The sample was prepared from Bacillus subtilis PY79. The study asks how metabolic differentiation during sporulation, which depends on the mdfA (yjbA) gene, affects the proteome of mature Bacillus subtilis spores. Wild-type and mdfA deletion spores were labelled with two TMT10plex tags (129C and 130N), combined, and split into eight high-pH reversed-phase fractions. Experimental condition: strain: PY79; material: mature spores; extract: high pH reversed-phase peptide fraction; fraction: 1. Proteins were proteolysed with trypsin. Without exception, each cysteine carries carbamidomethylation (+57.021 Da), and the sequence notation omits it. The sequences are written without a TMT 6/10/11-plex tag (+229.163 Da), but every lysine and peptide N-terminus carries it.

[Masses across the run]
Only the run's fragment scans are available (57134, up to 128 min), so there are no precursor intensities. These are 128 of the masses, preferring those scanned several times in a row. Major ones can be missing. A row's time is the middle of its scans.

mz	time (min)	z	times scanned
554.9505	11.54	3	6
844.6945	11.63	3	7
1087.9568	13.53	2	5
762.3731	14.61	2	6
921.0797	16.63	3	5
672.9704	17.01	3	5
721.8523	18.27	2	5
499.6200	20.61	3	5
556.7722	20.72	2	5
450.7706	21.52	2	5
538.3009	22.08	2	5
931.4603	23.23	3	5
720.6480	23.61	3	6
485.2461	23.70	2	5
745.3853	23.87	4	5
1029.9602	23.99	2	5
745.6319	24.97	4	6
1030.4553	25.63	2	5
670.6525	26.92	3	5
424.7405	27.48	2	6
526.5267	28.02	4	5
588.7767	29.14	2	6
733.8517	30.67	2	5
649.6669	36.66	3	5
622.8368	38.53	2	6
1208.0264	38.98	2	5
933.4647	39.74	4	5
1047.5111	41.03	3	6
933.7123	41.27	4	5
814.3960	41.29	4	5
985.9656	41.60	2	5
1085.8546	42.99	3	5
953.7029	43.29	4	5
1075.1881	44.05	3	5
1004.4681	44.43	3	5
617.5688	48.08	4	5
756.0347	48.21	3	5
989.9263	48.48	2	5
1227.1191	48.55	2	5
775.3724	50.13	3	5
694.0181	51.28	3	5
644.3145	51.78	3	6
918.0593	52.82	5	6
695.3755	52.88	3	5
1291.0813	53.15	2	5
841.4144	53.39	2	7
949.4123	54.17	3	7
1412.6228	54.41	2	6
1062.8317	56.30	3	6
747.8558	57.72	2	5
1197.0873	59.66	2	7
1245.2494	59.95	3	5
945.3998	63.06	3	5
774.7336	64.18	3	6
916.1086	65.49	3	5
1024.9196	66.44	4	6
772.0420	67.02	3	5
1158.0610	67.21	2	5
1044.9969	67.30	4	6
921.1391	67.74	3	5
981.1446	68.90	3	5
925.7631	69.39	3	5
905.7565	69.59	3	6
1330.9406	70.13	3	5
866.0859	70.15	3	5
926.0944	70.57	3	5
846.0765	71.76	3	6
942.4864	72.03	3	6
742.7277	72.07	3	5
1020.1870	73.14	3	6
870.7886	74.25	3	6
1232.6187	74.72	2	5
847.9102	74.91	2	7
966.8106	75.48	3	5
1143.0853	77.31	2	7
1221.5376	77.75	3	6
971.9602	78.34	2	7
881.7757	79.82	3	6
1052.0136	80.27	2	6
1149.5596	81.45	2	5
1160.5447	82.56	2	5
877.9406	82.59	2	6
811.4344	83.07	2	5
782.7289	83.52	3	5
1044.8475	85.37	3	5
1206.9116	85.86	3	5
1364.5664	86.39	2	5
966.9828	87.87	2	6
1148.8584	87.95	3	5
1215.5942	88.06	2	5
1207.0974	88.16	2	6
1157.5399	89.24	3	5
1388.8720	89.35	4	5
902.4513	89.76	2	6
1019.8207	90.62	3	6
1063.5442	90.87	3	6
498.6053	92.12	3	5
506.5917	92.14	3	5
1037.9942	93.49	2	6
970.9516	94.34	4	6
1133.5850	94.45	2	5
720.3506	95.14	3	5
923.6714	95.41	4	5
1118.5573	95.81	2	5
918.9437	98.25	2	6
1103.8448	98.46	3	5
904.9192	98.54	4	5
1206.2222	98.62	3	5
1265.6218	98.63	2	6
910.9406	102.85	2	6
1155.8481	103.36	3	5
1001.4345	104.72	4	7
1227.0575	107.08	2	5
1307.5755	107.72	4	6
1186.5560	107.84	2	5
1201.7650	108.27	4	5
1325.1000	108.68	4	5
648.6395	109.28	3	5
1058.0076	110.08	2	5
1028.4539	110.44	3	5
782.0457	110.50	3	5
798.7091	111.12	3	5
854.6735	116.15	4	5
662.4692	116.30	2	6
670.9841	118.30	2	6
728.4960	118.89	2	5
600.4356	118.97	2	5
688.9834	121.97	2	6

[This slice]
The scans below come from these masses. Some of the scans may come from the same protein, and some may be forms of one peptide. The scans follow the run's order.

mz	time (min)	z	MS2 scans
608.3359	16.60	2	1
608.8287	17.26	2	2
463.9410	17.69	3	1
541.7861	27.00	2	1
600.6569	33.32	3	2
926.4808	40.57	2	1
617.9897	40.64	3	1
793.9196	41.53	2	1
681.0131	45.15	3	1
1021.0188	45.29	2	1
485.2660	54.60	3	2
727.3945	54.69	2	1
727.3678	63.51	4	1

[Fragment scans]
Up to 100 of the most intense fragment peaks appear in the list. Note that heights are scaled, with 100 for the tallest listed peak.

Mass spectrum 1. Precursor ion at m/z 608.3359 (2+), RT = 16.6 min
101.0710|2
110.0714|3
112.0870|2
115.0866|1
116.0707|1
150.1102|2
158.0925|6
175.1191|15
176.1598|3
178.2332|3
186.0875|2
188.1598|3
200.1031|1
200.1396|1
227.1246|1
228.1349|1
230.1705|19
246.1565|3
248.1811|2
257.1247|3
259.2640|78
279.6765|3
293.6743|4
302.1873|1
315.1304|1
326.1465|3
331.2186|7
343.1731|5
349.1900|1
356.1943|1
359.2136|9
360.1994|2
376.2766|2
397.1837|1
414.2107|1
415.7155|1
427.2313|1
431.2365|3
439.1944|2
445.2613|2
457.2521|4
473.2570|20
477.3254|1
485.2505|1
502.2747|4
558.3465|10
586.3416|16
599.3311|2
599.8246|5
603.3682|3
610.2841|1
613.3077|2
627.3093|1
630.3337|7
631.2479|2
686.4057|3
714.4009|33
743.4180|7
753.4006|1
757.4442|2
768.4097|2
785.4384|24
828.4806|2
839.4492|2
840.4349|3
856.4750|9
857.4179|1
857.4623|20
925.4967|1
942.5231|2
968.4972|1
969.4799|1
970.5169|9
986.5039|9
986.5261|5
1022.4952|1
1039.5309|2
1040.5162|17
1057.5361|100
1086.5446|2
Match: ENIQAANAR (near certain, 99%)
Assigned peaks: 714.4009: b4; 785.4384: b5; 473.2570: b2; 857.4623: y8; 230.1705: cleaved tag; 586.3416: b3; 175.1191: y1; 558.3465: a3; 970.5169: b7; 856.4750: b6; 359.2136: b1; 630.3337: y6; 331.2186: a1; 743.4180: y7; 158.0925: y1-NH3; 599.8246: precursor-NH3^2; 343.1731: y3-NH3; 502.2747: y5; 686.4057: a4; 246.1565: y2; 257.1247: internal AAN; 840.4349: y8-NH3; 431.2365: y4; 445.2613: a2; 186.0875: internal AN; 599.3311: precursor-H2O^2; 757.4442: a5; 613.3077: y6-NH3; 839.4492: b6-NH3; 942.5231: a7; 768.4097: b5-NH3; 828.4806: a6; 101.0710: Q immonium; 112.0870: R-NH3 immonium; 360.1994: y3; 200.1396: internal NI-CO; 485.2505: y5-NH3; 356.1943: internal NIQ; 414.2107: y4-NH3; 200.1031: internal QA; 228.1349: internal NI; 427.2313: internal NIQA

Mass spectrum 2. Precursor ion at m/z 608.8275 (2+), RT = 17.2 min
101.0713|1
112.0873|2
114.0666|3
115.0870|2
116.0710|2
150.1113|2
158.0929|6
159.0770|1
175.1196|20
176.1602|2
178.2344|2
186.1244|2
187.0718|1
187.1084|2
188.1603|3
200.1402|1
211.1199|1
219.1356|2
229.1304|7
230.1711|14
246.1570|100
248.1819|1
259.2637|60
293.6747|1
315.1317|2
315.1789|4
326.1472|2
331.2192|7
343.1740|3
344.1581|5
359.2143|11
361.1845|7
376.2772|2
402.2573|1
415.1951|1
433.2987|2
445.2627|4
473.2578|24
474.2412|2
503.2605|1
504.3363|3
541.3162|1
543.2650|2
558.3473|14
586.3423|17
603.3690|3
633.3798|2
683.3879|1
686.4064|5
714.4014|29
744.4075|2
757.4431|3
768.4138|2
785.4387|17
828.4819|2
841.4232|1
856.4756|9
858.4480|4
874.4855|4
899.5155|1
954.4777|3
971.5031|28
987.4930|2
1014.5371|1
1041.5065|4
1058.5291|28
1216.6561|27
Against scan 1, the neutral mass is about 0.98 Da heavier. Recurring here: that scan's b1, b2, b3, b4, b5, b6, y1 and y2. Moved by the same mass: scan 1's b7 to 971.5031, y3 to 361.1845, y5 to 503.2605, y7 to 744.4075, y8 to 858.4480.
Match: ENIQAAN[Deamidated]AR (near certain, 99%)
Assigned peaks: 246.1570: y2; 714.4014: b4; 971.5031: b7; 1216.6561: precursor; 473.2578: b2; 175.1196: y1; 785.4387: b5; 586.3423: b3; 230.1711: cleaved tag; 558.3473: a3; 359.2143: b1; 856.4756: b6; 229.1304: y2-NH3; 361.1845: y3; 331.2192: a1; 158.0929: y1-NH3; 686.4064: a4; 344.1581: y3-NH3; 858.4480: y8; 445.2627: a2; 757.4431: a5; 954.4777: b7-NH3; 343.1740: y3-H2O; 744.4075: y7; 828.4819: a6; 768.4138: b5-NH3; 112.0873: R-NH3 immonium; 159.0770: internal AN[Deamidated]-CO; 503.2605: y5; 841.4232: y8-NH3; 101.0713: Q immonium; 187.0718: internal AN[Deamidated]; 415.1951: y4-NH3

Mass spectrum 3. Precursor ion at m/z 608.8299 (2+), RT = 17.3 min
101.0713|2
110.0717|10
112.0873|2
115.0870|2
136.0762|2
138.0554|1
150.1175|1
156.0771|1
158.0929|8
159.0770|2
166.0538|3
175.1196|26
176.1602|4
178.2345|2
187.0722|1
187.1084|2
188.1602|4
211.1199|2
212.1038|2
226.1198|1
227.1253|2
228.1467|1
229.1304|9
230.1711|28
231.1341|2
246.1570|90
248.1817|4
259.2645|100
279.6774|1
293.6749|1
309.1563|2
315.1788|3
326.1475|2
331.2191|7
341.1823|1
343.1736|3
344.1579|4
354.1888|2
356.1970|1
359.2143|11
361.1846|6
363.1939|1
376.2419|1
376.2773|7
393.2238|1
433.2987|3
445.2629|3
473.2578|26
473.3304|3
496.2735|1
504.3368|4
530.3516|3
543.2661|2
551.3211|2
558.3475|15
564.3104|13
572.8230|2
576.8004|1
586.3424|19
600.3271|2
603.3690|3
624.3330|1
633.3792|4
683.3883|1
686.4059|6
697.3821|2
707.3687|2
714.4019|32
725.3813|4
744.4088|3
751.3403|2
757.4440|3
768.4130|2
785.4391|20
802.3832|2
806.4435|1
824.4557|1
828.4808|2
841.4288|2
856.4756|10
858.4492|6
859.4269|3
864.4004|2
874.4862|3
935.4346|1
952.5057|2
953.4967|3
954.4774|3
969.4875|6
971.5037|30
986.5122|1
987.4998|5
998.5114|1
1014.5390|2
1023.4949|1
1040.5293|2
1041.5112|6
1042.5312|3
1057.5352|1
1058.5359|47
Same precursor as scan 2 and at about the same time. The peaks in common include that scan's b5, b6, b7, y1, y2, y3, y7 and y8.
Match: ENIQAAN[Deamidated]AR (near certain, 99%)
Assigned peaks: 246.1570: y2; 714.4019: b4; 971.5037: b7; 230.1711: cleaved tag; 175.1196: y1; 473.2578: b2; 785.4391: b5; 586.3424: b3; 558.3475: a3; 359.2143: b1; 856.4756: b6; 229.1304: y2-NH3; 158.0929: y1-NH3; 331.2191: a1; 361.1846: y3; 686.4059: a4; 858.4492: y8; 344.1579: y3-NH3; 445.2629: a2; 757.4440: a5; 954.4774: b7-NH3; 343.1736: y3-H2O; 744.4088: y7; 953.4967: b7-H2O; 768.4130: b5-NH3; 112.0873: R-NH3 immonium; 101.0713: Q immonium; 828.4808: a6; 159.0770: internal AN[Deamidated]-CO; 187.0722: internal AN[Deamidated]; 228.1467: y2-H2O; 356.1970: internal NIQ

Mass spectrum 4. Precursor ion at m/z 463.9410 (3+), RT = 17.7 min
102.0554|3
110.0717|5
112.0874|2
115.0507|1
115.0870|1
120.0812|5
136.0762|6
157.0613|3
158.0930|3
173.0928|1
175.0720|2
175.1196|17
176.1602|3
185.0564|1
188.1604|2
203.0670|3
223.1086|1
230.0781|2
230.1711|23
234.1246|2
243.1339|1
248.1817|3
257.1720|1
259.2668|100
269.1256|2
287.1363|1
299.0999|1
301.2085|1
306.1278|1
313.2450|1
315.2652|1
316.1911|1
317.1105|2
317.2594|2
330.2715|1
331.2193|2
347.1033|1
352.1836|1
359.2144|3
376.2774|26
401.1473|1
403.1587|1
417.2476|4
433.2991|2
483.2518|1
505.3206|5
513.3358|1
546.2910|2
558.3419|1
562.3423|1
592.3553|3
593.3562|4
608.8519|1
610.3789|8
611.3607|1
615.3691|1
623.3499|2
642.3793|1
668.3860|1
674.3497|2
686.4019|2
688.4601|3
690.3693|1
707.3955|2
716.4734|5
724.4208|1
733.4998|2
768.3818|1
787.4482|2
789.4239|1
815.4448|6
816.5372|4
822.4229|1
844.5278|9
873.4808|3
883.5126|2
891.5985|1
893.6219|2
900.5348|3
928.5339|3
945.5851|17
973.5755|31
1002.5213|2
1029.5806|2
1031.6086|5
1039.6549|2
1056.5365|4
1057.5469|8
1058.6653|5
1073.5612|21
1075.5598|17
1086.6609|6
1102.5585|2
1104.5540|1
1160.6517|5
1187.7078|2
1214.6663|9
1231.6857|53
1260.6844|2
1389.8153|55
Match: EKQEIER (near certain, 99%)
Assigned peaks: 1389.8153: precursor; 973.5755: b4; 230.1711: cleaved tag; 945.5851: a4; 175.1196: y1; 844.5278: b3; 1086.6609: b5; 716.4734: b2; 1058.6653: a5; 1031.6086: y6; 417.2476: y3; 816.5372: a3; 102.0554: E immonium; 359.2144: b1; 158.0930: y1-NH3; 674.3497: y5; 546.2910: y4; 112.0874: R-NH3 immonium; 331.2193: a1; 287.1363: y2-NH3

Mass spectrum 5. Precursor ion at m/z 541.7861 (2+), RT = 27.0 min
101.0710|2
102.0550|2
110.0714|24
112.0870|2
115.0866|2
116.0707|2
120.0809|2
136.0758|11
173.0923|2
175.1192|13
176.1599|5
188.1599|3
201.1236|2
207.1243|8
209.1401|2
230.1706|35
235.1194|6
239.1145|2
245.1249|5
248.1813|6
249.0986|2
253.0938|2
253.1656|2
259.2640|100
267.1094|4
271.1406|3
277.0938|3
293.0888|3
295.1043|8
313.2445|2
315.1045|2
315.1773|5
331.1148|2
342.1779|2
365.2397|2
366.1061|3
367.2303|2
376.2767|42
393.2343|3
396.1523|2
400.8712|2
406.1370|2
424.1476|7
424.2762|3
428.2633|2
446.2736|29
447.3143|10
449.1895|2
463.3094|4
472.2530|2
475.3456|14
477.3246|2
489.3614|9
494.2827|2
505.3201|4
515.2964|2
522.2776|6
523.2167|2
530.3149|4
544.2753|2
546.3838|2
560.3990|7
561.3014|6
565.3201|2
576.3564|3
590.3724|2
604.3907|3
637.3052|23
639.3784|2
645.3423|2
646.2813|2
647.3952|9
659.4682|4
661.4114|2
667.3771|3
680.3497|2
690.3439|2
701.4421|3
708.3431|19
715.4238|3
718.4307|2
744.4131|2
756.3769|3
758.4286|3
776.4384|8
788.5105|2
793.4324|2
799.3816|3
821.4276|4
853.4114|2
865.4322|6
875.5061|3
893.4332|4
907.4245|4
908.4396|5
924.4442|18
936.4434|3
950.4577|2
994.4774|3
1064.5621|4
Match: YEN[Deamidated]ALSR (near certain, 99%)
Assigned peaks: 230.1706: cleaved tag; 446.2736: y4; 637.3052: b3; 708.3431: b4; 175.1192: y1; 136.0758: Y immonium; 561.3014: y5; 522.2776: b2; 245.1249: y2-NH3; 821.4276: b5; 393.2343: b1; 365.2397: a1; 690.3439: y6; 102.0550: E immonium; 494.2827: a2; 793.4324: a5; 544.2753: y5-NH3; 680.3497: a4; 428.2633: y4-H2O; 112.0870: R-NH3 immonium

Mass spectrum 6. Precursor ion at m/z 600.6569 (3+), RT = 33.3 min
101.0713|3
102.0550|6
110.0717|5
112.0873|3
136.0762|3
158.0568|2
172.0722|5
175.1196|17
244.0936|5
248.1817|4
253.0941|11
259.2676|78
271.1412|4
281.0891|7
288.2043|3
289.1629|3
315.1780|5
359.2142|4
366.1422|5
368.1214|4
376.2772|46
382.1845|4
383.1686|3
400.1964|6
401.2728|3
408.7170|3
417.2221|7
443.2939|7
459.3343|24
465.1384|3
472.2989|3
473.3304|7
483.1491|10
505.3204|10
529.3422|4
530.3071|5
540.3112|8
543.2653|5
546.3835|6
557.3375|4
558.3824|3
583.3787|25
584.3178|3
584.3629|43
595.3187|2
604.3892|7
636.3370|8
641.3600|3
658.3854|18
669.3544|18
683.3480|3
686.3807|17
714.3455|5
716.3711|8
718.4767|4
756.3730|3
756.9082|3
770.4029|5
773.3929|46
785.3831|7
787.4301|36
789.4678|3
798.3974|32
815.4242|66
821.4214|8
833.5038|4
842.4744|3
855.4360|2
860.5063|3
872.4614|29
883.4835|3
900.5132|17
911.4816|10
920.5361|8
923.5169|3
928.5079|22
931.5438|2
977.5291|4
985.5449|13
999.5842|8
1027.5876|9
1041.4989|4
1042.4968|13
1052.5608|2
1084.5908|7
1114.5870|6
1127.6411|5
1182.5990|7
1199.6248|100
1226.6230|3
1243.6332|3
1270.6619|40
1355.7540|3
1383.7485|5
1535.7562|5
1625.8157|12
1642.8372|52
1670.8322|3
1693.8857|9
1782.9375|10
Match: GRNEEIVGDAIQNR (near certain, 99%)
Assigned peaks: 1199.6248: b9; 815.4242: b5; 773.3929: y7; 1270.6619: b10; 787.4301: a5; 798.3974: b5-NH3; 872.4614: y8; 928.5079: b6; 669.3544: b4-NH3; 658.3854: a4; 900.5132: a6; 686.3807: b4; 175.1196: y1; 985.5449: y9; 911.4816: b6-NH3; 716.3711: y6; 540.3112: b3-NH3; 1182.5990: b9-NH3; 1084.5908: b8; 443.2939: b2; 417.2221: y3; 102.0550: E immonium; 400.1964: y3-NH3; 1114.5870: y10; 530.3071: y4; 1383.7485: b11; 244.0936: internal NE; 529.3422: a3; 557.3375: b3; 289.1629: y2; 101.0713: Q immonium; 1243.6332: y11; 584.3178: y5-NH3; 1355.7540: a11; 756.3730: y7-NH3; 112.0873: R-NH3 immonium; 855.4360: y8-NH3

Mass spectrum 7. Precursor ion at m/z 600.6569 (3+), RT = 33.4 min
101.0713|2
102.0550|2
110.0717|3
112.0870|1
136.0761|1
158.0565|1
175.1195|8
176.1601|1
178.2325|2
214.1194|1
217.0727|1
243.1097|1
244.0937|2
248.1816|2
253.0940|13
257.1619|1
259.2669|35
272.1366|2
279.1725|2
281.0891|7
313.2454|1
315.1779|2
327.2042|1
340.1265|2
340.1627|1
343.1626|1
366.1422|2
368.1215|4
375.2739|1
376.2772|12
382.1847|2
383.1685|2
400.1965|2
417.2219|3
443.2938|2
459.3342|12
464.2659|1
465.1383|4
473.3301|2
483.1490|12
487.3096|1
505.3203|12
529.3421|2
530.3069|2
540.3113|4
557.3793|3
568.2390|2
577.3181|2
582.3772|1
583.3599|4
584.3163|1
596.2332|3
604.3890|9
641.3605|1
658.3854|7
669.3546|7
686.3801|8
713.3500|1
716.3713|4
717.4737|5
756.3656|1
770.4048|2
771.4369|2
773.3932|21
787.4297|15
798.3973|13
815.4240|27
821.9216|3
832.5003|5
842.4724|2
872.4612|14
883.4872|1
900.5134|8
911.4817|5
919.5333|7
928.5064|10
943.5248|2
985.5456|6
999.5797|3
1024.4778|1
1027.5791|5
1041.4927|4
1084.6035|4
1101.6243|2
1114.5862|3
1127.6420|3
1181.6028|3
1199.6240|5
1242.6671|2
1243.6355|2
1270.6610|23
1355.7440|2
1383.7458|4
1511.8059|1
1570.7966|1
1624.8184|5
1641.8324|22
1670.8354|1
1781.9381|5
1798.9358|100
The same precursor as scan 6 and at about the same time. Shared peaks include scan 6's y3, y4, y6, y7, y8, y9, y10 and y11.
Match: GRNEEIVGDAIQNR (near certain, 99%)
Assigned peaks: 815.4240: b5; 1270.6610: b10; 773.3932: y7; 787.4297: a5; 872.4612: y8; 798.3973: b5-NH3; 928.5064: b6; 686.3801: b4; 900.5134: a6; 175.1195: y1; 658.3854: a4; 669.3546: b4-NH3; 985.5456: y9; 1199.6240: b9; 1027.5791: b7; 911.4817: b6-NH3; 1383.7458: b11; 540.3113: b3-NH3; 1084.6035: b8; 716.3713: y6; 999.5797: a7; 1114.5862: y10; 417.2219: y3; 102.0550: E immonium; 443.2938: b2; 530.3069: y4; 272.1366: y2-NH3; 400.1965: y3-NH3; 1242.6671: a10; 244.0937: internal GDA; 1355.7440: a11; 529.3421: a3; 101.0713: Q immonium; 1243.6355: y11; 279.1725: b3^2; 1511.8059: b12; 112.0870: R-NH3 immonium; 584.3163: y5-NH3; 343.1626: internal VGDA; 756.3656: y7-NH3

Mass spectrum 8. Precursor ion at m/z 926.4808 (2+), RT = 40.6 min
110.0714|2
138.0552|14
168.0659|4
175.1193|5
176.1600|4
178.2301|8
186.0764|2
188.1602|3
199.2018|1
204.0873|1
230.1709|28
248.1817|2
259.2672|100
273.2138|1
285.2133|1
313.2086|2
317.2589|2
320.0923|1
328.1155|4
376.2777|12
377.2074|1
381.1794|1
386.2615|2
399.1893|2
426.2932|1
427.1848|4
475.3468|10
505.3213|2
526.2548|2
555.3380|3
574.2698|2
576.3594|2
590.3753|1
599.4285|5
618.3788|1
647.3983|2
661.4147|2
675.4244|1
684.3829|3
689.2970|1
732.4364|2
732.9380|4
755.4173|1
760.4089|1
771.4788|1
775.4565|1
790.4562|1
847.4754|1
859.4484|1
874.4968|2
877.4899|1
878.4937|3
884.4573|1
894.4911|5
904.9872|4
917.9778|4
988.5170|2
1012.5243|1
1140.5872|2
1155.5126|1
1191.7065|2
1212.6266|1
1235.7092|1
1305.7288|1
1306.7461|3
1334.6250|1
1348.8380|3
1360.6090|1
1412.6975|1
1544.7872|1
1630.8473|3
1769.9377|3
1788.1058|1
Match: M[Oxidation]LEEAEQQAAEK at M+1 (likely, 75%)
Assigned peaks: 230.1709: cleaved tag; 376.2777: y1; 555.3380: b3-CH4SO; 684.3829: b4-CH4SO; 647.3983: y4; 576.3594: y3; 505.3213: y2; 1140.5872: b8-CH4SO; 884.4573: b6-CH4SO; 775.4565: y5; 377.2074: b1; 755.4173: b5-CH4SO; 426.2932: b2-CH4SO; 1012.5243: b7-CH4SO

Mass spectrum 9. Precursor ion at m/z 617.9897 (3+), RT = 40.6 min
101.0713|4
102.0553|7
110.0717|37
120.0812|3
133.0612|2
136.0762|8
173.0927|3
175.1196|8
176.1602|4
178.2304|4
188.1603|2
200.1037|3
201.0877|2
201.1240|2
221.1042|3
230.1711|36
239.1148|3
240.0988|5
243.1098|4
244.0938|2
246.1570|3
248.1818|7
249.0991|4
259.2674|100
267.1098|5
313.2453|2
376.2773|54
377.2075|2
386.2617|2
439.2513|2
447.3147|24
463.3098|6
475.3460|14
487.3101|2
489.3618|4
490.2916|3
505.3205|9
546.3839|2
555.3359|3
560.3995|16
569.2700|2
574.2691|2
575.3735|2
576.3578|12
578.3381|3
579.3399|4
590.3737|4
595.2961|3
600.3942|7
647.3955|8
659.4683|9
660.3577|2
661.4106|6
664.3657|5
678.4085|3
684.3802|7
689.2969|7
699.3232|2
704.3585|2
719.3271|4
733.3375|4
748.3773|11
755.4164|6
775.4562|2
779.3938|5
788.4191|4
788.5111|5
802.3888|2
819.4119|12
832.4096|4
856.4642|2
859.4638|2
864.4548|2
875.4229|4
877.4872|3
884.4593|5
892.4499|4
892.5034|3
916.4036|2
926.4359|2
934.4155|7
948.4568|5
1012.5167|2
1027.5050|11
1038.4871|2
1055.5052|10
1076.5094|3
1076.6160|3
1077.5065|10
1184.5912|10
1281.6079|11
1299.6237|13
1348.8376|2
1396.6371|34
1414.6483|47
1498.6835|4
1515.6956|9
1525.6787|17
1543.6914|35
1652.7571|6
Match: M[Oxidation]LEEAEQQAAEK at M+1 (very likely, 90%)
Assigned peaks: 376.2773: y1; 230.1711: cleaved tag; 576.3578: y3; 819.4119: b5; 748.3773: b4; 1077.5065: b7 iso1; 505.3205: y2; 647.3955: y4; 684.3802: b4-CH4SO; 102.0553: E immonium; 755.4164: b5-CH4SO; 948.4568: b6; 884.4593: b6-CH4SO; 101.0713: Q immonium; 1076.5094: b7; 555.3359: b3-CH4SO; 490.2916: b2; 487.3101: y2-H2O; 1012.5167: b7-CH4SO; 775.4562: y5; 377.2075: b1

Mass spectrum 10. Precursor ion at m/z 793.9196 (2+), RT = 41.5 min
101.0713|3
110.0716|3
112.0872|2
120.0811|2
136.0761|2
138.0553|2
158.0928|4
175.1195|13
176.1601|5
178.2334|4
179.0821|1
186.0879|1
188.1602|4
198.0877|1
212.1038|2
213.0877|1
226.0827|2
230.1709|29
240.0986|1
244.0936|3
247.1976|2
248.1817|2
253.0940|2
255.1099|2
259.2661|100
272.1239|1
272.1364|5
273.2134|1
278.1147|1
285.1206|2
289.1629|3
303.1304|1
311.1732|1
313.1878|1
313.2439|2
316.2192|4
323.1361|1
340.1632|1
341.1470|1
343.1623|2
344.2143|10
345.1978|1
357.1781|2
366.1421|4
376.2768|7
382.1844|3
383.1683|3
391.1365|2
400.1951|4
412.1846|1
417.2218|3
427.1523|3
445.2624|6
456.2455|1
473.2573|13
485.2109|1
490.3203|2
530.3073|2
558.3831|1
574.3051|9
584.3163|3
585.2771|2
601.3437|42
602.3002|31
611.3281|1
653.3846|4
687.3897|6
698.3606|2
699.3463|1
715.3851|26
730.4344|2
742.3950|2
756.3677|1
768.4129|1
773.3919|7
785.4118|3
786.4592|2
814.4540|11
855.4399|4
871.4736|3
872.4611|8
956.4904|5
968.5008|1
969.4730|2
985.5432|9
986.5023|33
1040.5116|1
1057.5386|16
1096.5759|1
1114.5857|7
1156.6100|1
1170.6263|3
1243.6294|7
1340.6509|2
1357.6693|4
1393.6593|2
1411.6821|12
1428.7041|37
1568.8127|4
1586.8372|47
Against scan 6, the neutral mass is about 213.12 Da lighter. Recurring here: scan 6's y2, y3, y4, y7, y8, y9, y10 and y11. Moved by the same mass: scan 6's b3 to 344.2143 (b1 here), b4 to 473.2573 (b2 here), b5 to 602.3002 (b3 here), b6 to 715.3851 (b4 here), b8 to 871.4736 (b6 here).
Match: NEEIVGDAIQNR (near certain, 99%)
Assigned peaks: 1586.8372: precursor; 601.3437: y5; 986.5023: b7; 602.3002: b3; 230.1709: cleaved tag; 715.3851: b4; 1057.5386: b8; 175.1195: y1; 473.2573: b2; 814.4540: b5; 344.2143: b1; 985.5432: y9; 574.3051: a3; 872.4611: y8; 1114.5857: y10; 773.3919: y7; 1243.6294: y11; 445.2624: a2; 687.3897: a4; 272.1364: y2-NH3; 400.1951: y3-NH3; 855.4399: y8-NH3; 158.0928: y1-NH3; 316.2192: a1; 244.0936: internal GDA; 785.4118: precursor-NH3^2; 1170.6263: b9; 584.3163: y5-NH3; 871.4736: b6; 417.2218: y3; 101.0713: Q immonium; 289.1629: y2; 343.1623: internal VGDA; 969.4730: b7-NH3; 112.0872: R-NH3 immonium; 585.2771: b3-NH3; 357.1781: internal GDAI; 698.3606: b4-NH3; 530.3073: y4; 786.4592: a5; 1096.5759: y10-H2O; 1040.5116: b8-NH3; 968.5008: b7-H2O; 272.1239: internal VGD; 313.1878: internal AIQ; 756.3677: y7-NH3; 699.3463: y6-NH3

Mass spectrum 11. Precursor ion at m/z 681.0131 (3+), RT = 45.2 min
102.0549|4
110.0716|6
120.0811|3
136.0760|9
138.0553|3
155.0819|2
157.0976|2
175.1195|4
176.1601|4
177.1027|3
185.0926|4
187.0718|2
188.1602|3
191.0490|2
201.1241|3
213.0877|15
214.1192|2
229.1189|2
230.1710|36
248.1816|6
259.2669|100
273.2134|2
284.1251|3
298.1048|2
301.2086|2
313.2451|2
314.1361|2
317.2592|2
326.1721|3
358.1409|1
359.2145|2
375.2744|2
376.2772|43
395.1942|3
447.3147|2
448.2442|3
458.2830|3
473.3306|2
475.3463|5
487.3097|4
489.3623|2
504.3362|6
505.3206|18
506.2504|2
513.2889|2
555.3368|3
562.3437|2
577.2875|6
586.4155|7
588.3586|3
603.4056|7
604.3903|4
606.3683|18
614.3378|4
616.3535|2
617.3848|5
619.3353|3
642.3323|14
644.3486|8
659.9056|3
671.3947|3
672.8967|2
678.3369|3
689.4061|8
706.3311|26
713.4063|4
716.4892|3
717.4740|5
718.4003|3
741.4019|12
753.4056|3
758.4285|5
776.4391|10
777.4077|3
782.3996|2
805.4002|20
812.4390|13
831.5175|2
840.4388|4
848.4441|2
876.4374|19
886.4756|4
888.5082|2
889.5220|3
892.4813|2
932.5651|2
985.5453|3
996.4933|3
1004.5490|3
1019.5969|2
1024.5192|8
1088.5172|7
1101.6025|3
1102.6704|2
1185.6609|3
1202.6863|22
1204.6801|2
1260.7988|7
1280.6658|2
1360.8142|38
Match: AM[Oxidation]EEVAPDLSM[Oxidation]TEK (near certain, 99%)
Assigned peaks: 376.2772: y1; 230.1710: cleaved tag; 706.3311: b4; 805.4002: b5; 876.4374: b6; 505.3206: y2; 606.3683: y3; 642.3323: b4-CH4SO; 812.4390: b6-CH4SO; 741.4019: b5-CH4SO; 776.4391: y5-CH4SO; 1024.5192: b8-CH4SO; 689.4061: y4-CH4SO; 1088.5172: b8; 577.2875: b3; 102.0549: E immonium; 840.4388: y5; 487.3097: y2-H2O; 284.1251: internal APD; 777.4077: a5; 1101.6025: y8-CH4SO; 678.3369: a4; 326.1721: internal PDL; 448.2442: b2; 753.4056: y4; 889.5220: y6-CH4SO; 588.3586: y3-H2O; 1004.5490: y7-CH4SO; 301.2086: b1; 513.2889: b3-CH4SO; 273.2134: a1; 848.4441: a6

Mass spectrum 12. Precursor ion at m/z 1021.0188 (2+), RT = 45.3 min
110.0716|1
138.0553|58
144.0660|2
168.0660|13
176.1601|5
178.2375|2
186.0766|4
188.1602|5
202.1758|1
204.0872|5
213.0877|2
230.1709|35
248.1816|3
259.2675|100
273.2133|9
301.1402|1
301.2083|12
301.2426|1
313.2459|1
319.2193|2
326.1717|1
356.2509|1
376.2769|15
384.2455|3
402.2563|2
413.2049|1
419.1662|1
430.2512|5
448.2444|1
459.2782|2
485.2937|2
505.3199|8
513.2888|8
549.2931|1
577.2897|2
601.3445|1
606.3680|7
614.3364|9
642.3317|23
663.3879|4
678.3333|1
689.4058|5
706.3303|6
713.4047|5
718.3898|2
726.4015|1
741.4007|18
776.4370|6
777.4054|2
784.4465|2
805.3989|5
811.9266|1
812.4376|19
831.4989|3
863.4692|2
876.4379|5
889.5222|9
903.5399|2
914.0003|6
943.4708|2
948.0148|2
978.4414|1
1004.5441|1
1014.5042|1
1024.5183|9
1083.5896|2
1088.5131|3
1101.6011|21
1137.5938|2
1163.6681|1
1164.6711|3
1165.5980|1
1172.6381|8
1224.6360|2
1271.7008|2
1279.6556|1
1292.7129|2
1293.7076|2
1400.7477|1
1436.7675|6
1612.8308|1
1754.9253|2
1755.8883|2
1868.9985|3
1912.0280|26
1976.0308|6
Same neutral mass as scan 11, at another charge and at about the same time. Shared peaks include scan 11's b3, b4, b5, b6, b8, y1, y2 and y3.
Match: AM[Oxidation]EEVAPDLSM[Oxidation]TEK (very likely, 90%)
Assigned peaks: 230.1709: cleaved tag; 642.3317: b4-CH4SO; 1101.6011: y8-CH4SO; 812.4376: b6-CH4SO; 741.4007: b5-CH4SO; 376.2769: y1; 301.2083: b1; 889.5222: y6-CH4SO; 273.2133: a1; 1024.5183: b8-CH4SO; 513.2888: b3-CH4SO; 505.3199: y2; 1172.6381: y9-CH4SO; 606.3680: y3; 706.3303: b4; 776.4370: y5-CH4SO; 805.3989: b5; 876.4379: b6; 689.4058: y4-CH4SO; 384.2455: b2-CH4SO; 1088.5131: b8; 777.4054: a5; 1224.6360: b10-CH4SO; 577.2897: b3; 1271.7008: y10-CH4SO; 448.2444: b2; 1165.5980: y8; 678.3333: a4; 1004.5441: y7-CH4SO; 549.2931: a3; 1400.7477: y11-CH4SO

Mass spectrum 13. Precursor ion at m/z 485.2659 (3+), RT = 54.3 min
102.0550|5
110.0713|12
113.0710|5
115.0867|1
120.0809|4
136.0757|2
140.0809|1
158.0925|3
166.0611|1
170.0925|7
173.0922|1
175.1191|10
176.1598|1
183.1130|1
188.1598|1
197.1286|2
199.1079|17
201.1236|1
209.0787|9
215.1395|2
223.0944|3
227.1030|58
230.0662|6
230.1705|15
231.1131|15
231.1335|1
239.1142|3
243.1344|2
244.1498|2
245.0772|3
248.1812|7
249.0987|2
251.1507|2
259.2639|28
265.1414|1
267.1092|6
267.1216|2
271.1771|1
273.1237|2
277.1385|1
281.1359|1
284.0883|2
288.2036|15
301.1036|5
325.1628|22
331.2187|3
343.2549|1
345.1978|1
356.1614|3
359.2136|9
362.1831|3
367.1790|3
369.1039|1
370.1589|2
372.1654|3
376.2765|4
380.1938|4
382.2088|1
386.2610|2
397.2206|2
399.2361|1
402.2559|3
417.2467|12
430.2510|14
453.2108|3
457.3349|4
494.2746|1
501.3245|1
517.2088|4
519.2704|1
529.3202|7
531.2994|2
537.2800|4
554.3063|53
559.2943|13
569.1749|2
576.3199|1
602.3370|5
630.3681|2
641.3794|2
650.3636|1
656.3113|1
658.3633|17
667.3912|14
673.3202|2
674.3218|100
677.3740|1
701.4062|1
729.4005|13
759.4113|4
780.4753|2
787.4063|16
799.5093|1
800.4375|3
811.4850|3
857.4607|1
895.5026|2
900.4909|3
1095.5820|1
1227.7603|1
Match: EAEDIIHELR (near certain, 99%)
Assigned peaks: 674.3218: b4; 554.3063: y4; 787.4063: b5; 288.2036: y2; 230.1705: cleaved tag; 430.2510: b2; 667.3912: y5; 559.2943: b3; 417.2467: y3; 110.0713: H immonium; 175.1191: y1; 359.2136: b1; 267.1092: internal HE; 102.0550: E immonium; 759.4113: a5; 537.2800: y4-NH3; 380.1938: internal IHE; 900.4909: b6; 239.1142: internal HE-CO; 362.1831: internal IHE-H2O; 402.2559: a2; 245.0772: internal ED; 331.2187: a1; 158.0925: y1-NH3; 531.2994: a3; 251.1507: internal IH; 895.5026: y7; 243.1344: internal EL; 780.4753: y6; 249.0987: internal HE-H2O; 215.1395: internal EL-CO; 656.3113: b4-H2O; 271.1771: y2-NH3; 399.2361: y3-H2O; 650.3636: y5-NH3; 1095.5820: y9

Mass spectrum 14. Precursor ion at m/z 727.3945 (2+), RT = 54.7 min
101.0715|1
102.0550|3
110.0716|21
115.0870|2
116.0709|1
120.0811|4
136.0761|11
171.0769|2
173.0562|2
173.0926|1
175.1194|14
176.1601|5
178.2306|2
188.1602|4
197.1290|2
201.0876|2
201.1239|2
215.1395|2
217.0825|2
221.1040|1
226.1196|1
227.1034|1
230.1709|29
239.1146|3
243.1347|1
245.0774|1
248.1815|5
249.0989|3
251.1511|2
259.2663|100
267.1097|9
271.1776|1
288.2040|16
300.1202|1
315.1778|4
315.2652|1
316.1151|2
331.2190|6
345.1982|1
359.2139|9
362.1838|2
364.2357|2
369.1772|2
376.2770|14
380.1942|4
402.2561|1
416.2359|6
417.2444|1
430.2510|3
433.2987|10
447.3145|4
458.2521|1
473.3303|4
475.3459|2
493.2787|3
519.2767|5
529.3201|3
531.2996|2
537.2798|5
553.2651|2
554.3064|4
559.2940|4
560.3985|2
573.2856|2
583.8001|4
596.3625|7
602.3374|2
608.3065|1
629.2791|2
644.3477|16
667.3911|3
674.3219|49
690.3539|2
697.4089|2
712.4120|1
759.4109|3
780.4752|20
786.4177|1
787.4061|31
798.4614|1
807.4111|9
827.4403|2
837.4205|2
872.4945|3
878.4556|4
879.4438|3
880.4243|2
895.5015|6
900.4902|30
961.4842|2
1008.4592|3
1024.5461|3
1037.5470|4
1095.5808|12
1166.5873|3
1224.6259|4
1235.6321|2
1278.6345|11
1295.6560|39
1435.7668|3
The same neutral mass as scan 13, in a different charge state and at about the same time. Shared peaks include that scan's y1, y2, y3, y4, y5, y6, y7 and y9.
Match: EAEDIIHELR (near certain, 99%)
Assigned peaks: 674.3219: b4; 787.4061: b5; 900.4902: b6; 230.1709: cleaved tag; 110.0716: H immonium; 780.4752: y6; 288.2040: y2; 175.1194: y1; 1095.5808: y9; 359.2139: b1; 331.2190: a1; 895.5015: y7; 519.2767: b7^2; 537.2798: y4-NH3; 380.1942: internal IHE; 583.8001: b8^2; 554.3064: y4; 559.2940: b3; 1037.5470: b7; 102.0550: E immonium; 872.4945: a6; 430.2510: b2; 759.4109: a5; 1166.5873: b8; 1024.5461: y8; 493.2787: internal IIHE; 667.3911: y5; 362.1838: internal IHE-H2O; 316.1151: internal AED; 531.2996: a3; 364.2357: internal IIH; 417.2444: y3; 402.2561: a2; 271.1776: y2-NH3

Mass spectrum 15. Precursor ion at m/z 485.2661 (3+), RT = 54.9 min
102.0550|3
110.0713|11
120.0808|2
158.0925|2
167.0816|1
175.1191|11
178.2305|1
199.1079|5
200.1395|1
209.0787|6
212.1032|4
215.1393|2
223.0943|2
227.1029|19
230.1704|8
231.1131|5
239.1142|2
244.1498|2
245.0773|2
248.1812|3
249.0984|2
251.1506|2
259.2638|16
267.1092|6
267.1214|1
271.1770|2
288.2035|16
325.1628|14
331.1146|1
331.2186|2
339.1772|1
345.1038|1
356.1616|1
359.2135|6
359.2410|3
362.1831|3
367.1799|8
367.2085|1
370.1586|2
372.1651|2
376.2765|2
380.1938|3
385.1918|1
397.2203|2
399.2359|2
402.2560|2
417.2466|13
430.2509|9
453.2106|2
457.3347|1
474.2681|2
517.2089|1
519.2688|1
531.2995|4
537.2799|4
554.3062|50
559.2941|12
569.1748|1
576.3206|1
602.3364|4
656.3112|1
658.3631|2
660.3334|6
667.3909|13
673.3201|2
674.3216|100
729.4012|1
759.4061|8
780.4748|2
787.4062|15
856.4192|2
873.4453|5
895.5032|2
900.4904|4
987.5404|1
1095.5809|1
The same precursor as scan 13. Shared peaks include that scan's y1, y2, y3, y4, y5, y6, y7 and y9.
Match: EAEDIIHELR (near certain, 99%)
Assigned peaks: 674.3216: b4; 554.3062: y4; 288.2035: y2; 787.4062: b5; 667.3909: y5; 417.2466: y3; 559.2941: b3; 110.0713: H immonium; 175.1191: y1; 430.2509: b2; 230.1704: cleaved tag; 759.4061: a5; 267.1092: internal HE; 359.2135: b1; 900.4904: b6; 537.2799: y4-NH3; 531.2995: a3; 380.1938: internal IHE; 102.0550: E immonium; 362.1831: internal IHE-H2O; 158.0925: y1-NH3; 239.1142: internal HE-CO; 251.1506: internal IH; 245.0773: internal ED; 780.4748: y6; 271.1770: y2-NH3; 331.2186: a1; 895.5032: y7; 249.0984: internal HE-H2O; 402.2560: a2; 399.2359: y3-H2O; 656.3112: b4-H2O; 1095.5809: y9

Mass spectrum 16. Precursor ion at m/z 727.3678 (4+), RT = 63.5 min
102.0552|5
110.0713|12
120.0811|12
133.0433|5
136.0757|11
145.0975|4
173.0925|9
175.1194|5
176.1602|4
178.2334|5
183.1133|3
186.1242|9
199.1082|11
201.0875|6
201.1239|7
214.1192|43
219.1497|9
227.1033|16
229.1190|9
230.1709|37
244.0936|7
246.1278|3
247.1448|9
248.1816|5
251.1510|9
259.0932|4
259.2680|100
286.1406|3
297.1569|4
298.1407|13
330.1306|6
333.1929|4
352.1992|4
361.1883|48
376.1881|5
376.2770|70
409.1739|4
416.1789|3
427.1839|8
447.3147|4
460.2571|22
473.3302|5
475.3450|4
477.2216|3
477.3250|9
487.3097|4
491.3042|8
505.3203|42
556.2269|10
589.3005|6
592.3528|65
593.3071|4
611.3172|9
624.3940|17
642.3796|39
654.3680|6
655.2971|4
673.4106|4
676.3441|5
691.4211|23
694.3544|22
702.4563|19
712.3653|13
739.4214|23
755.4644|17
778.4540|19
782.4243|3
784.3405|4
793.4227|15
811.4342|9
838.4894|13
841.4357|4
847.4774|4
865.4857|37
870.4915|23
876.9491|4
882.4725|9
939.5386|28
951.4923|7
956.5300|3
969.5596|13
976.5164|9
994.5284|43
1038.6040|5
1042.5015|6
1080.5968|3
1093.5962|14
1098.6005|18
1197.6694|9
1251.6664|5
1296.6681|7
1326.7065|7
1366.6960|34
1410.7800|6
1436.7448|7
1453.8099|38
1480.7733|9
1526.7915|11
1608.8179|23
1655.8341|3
Match: not identified

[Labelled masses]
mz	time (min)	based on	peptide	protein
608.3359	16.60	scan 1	ENIQAANAR	yqkF
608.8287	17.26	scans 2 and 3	ENIQAAN[Deamidated]AR	yqkF
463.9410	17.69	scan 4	EKQEIER	mutSB
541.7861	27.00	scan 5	YEN[Deamidated]ALSR	mutSB
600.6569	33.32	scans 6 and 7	GRNEEIVGDAIQNR	yqkF
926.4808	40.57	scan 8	M[Oxidation]LEEAEQQAAEK at M+1 (uncertain)	mutSB, if the peptide is right
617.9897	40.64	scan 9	M[Oxidation]LEEAEQQAAEK at M+1	mutSB
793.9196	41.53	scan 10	NEEIVGDAIQNR	yqkF
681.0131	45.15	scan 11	AM[Oxidation]EEVAPDLSM[Oxidation]TEK	yqkF
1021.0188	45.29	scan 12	AM[Oxidation]EEVAPDLSM[Oxidation]TEK	yqkF
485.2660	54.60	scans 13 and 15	EAEDIIHELR	mutSB
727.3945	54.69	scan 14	EAEDIIHELR	mutSB
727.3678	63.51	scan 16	unlabelled	-

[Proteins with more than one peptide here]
- Scans 1, 2, 3, 6, 7, 10, 11 and 12: 4 peptides of Uncharacterized oxidoreductase YqkF (yqkF, P54569). These scans cover residues 54-67, 235-248 and 274-282 of its 306 residues.
- Scans 4, 5, 9, 13, 14 and 15: 4 peptides of Putative endonuclease MutS2 (mutSB, P94545). These scans cover residues 244-250, 568-579, 586-595 and 717-723 of its 785 residues. Scan 8 may belong here too.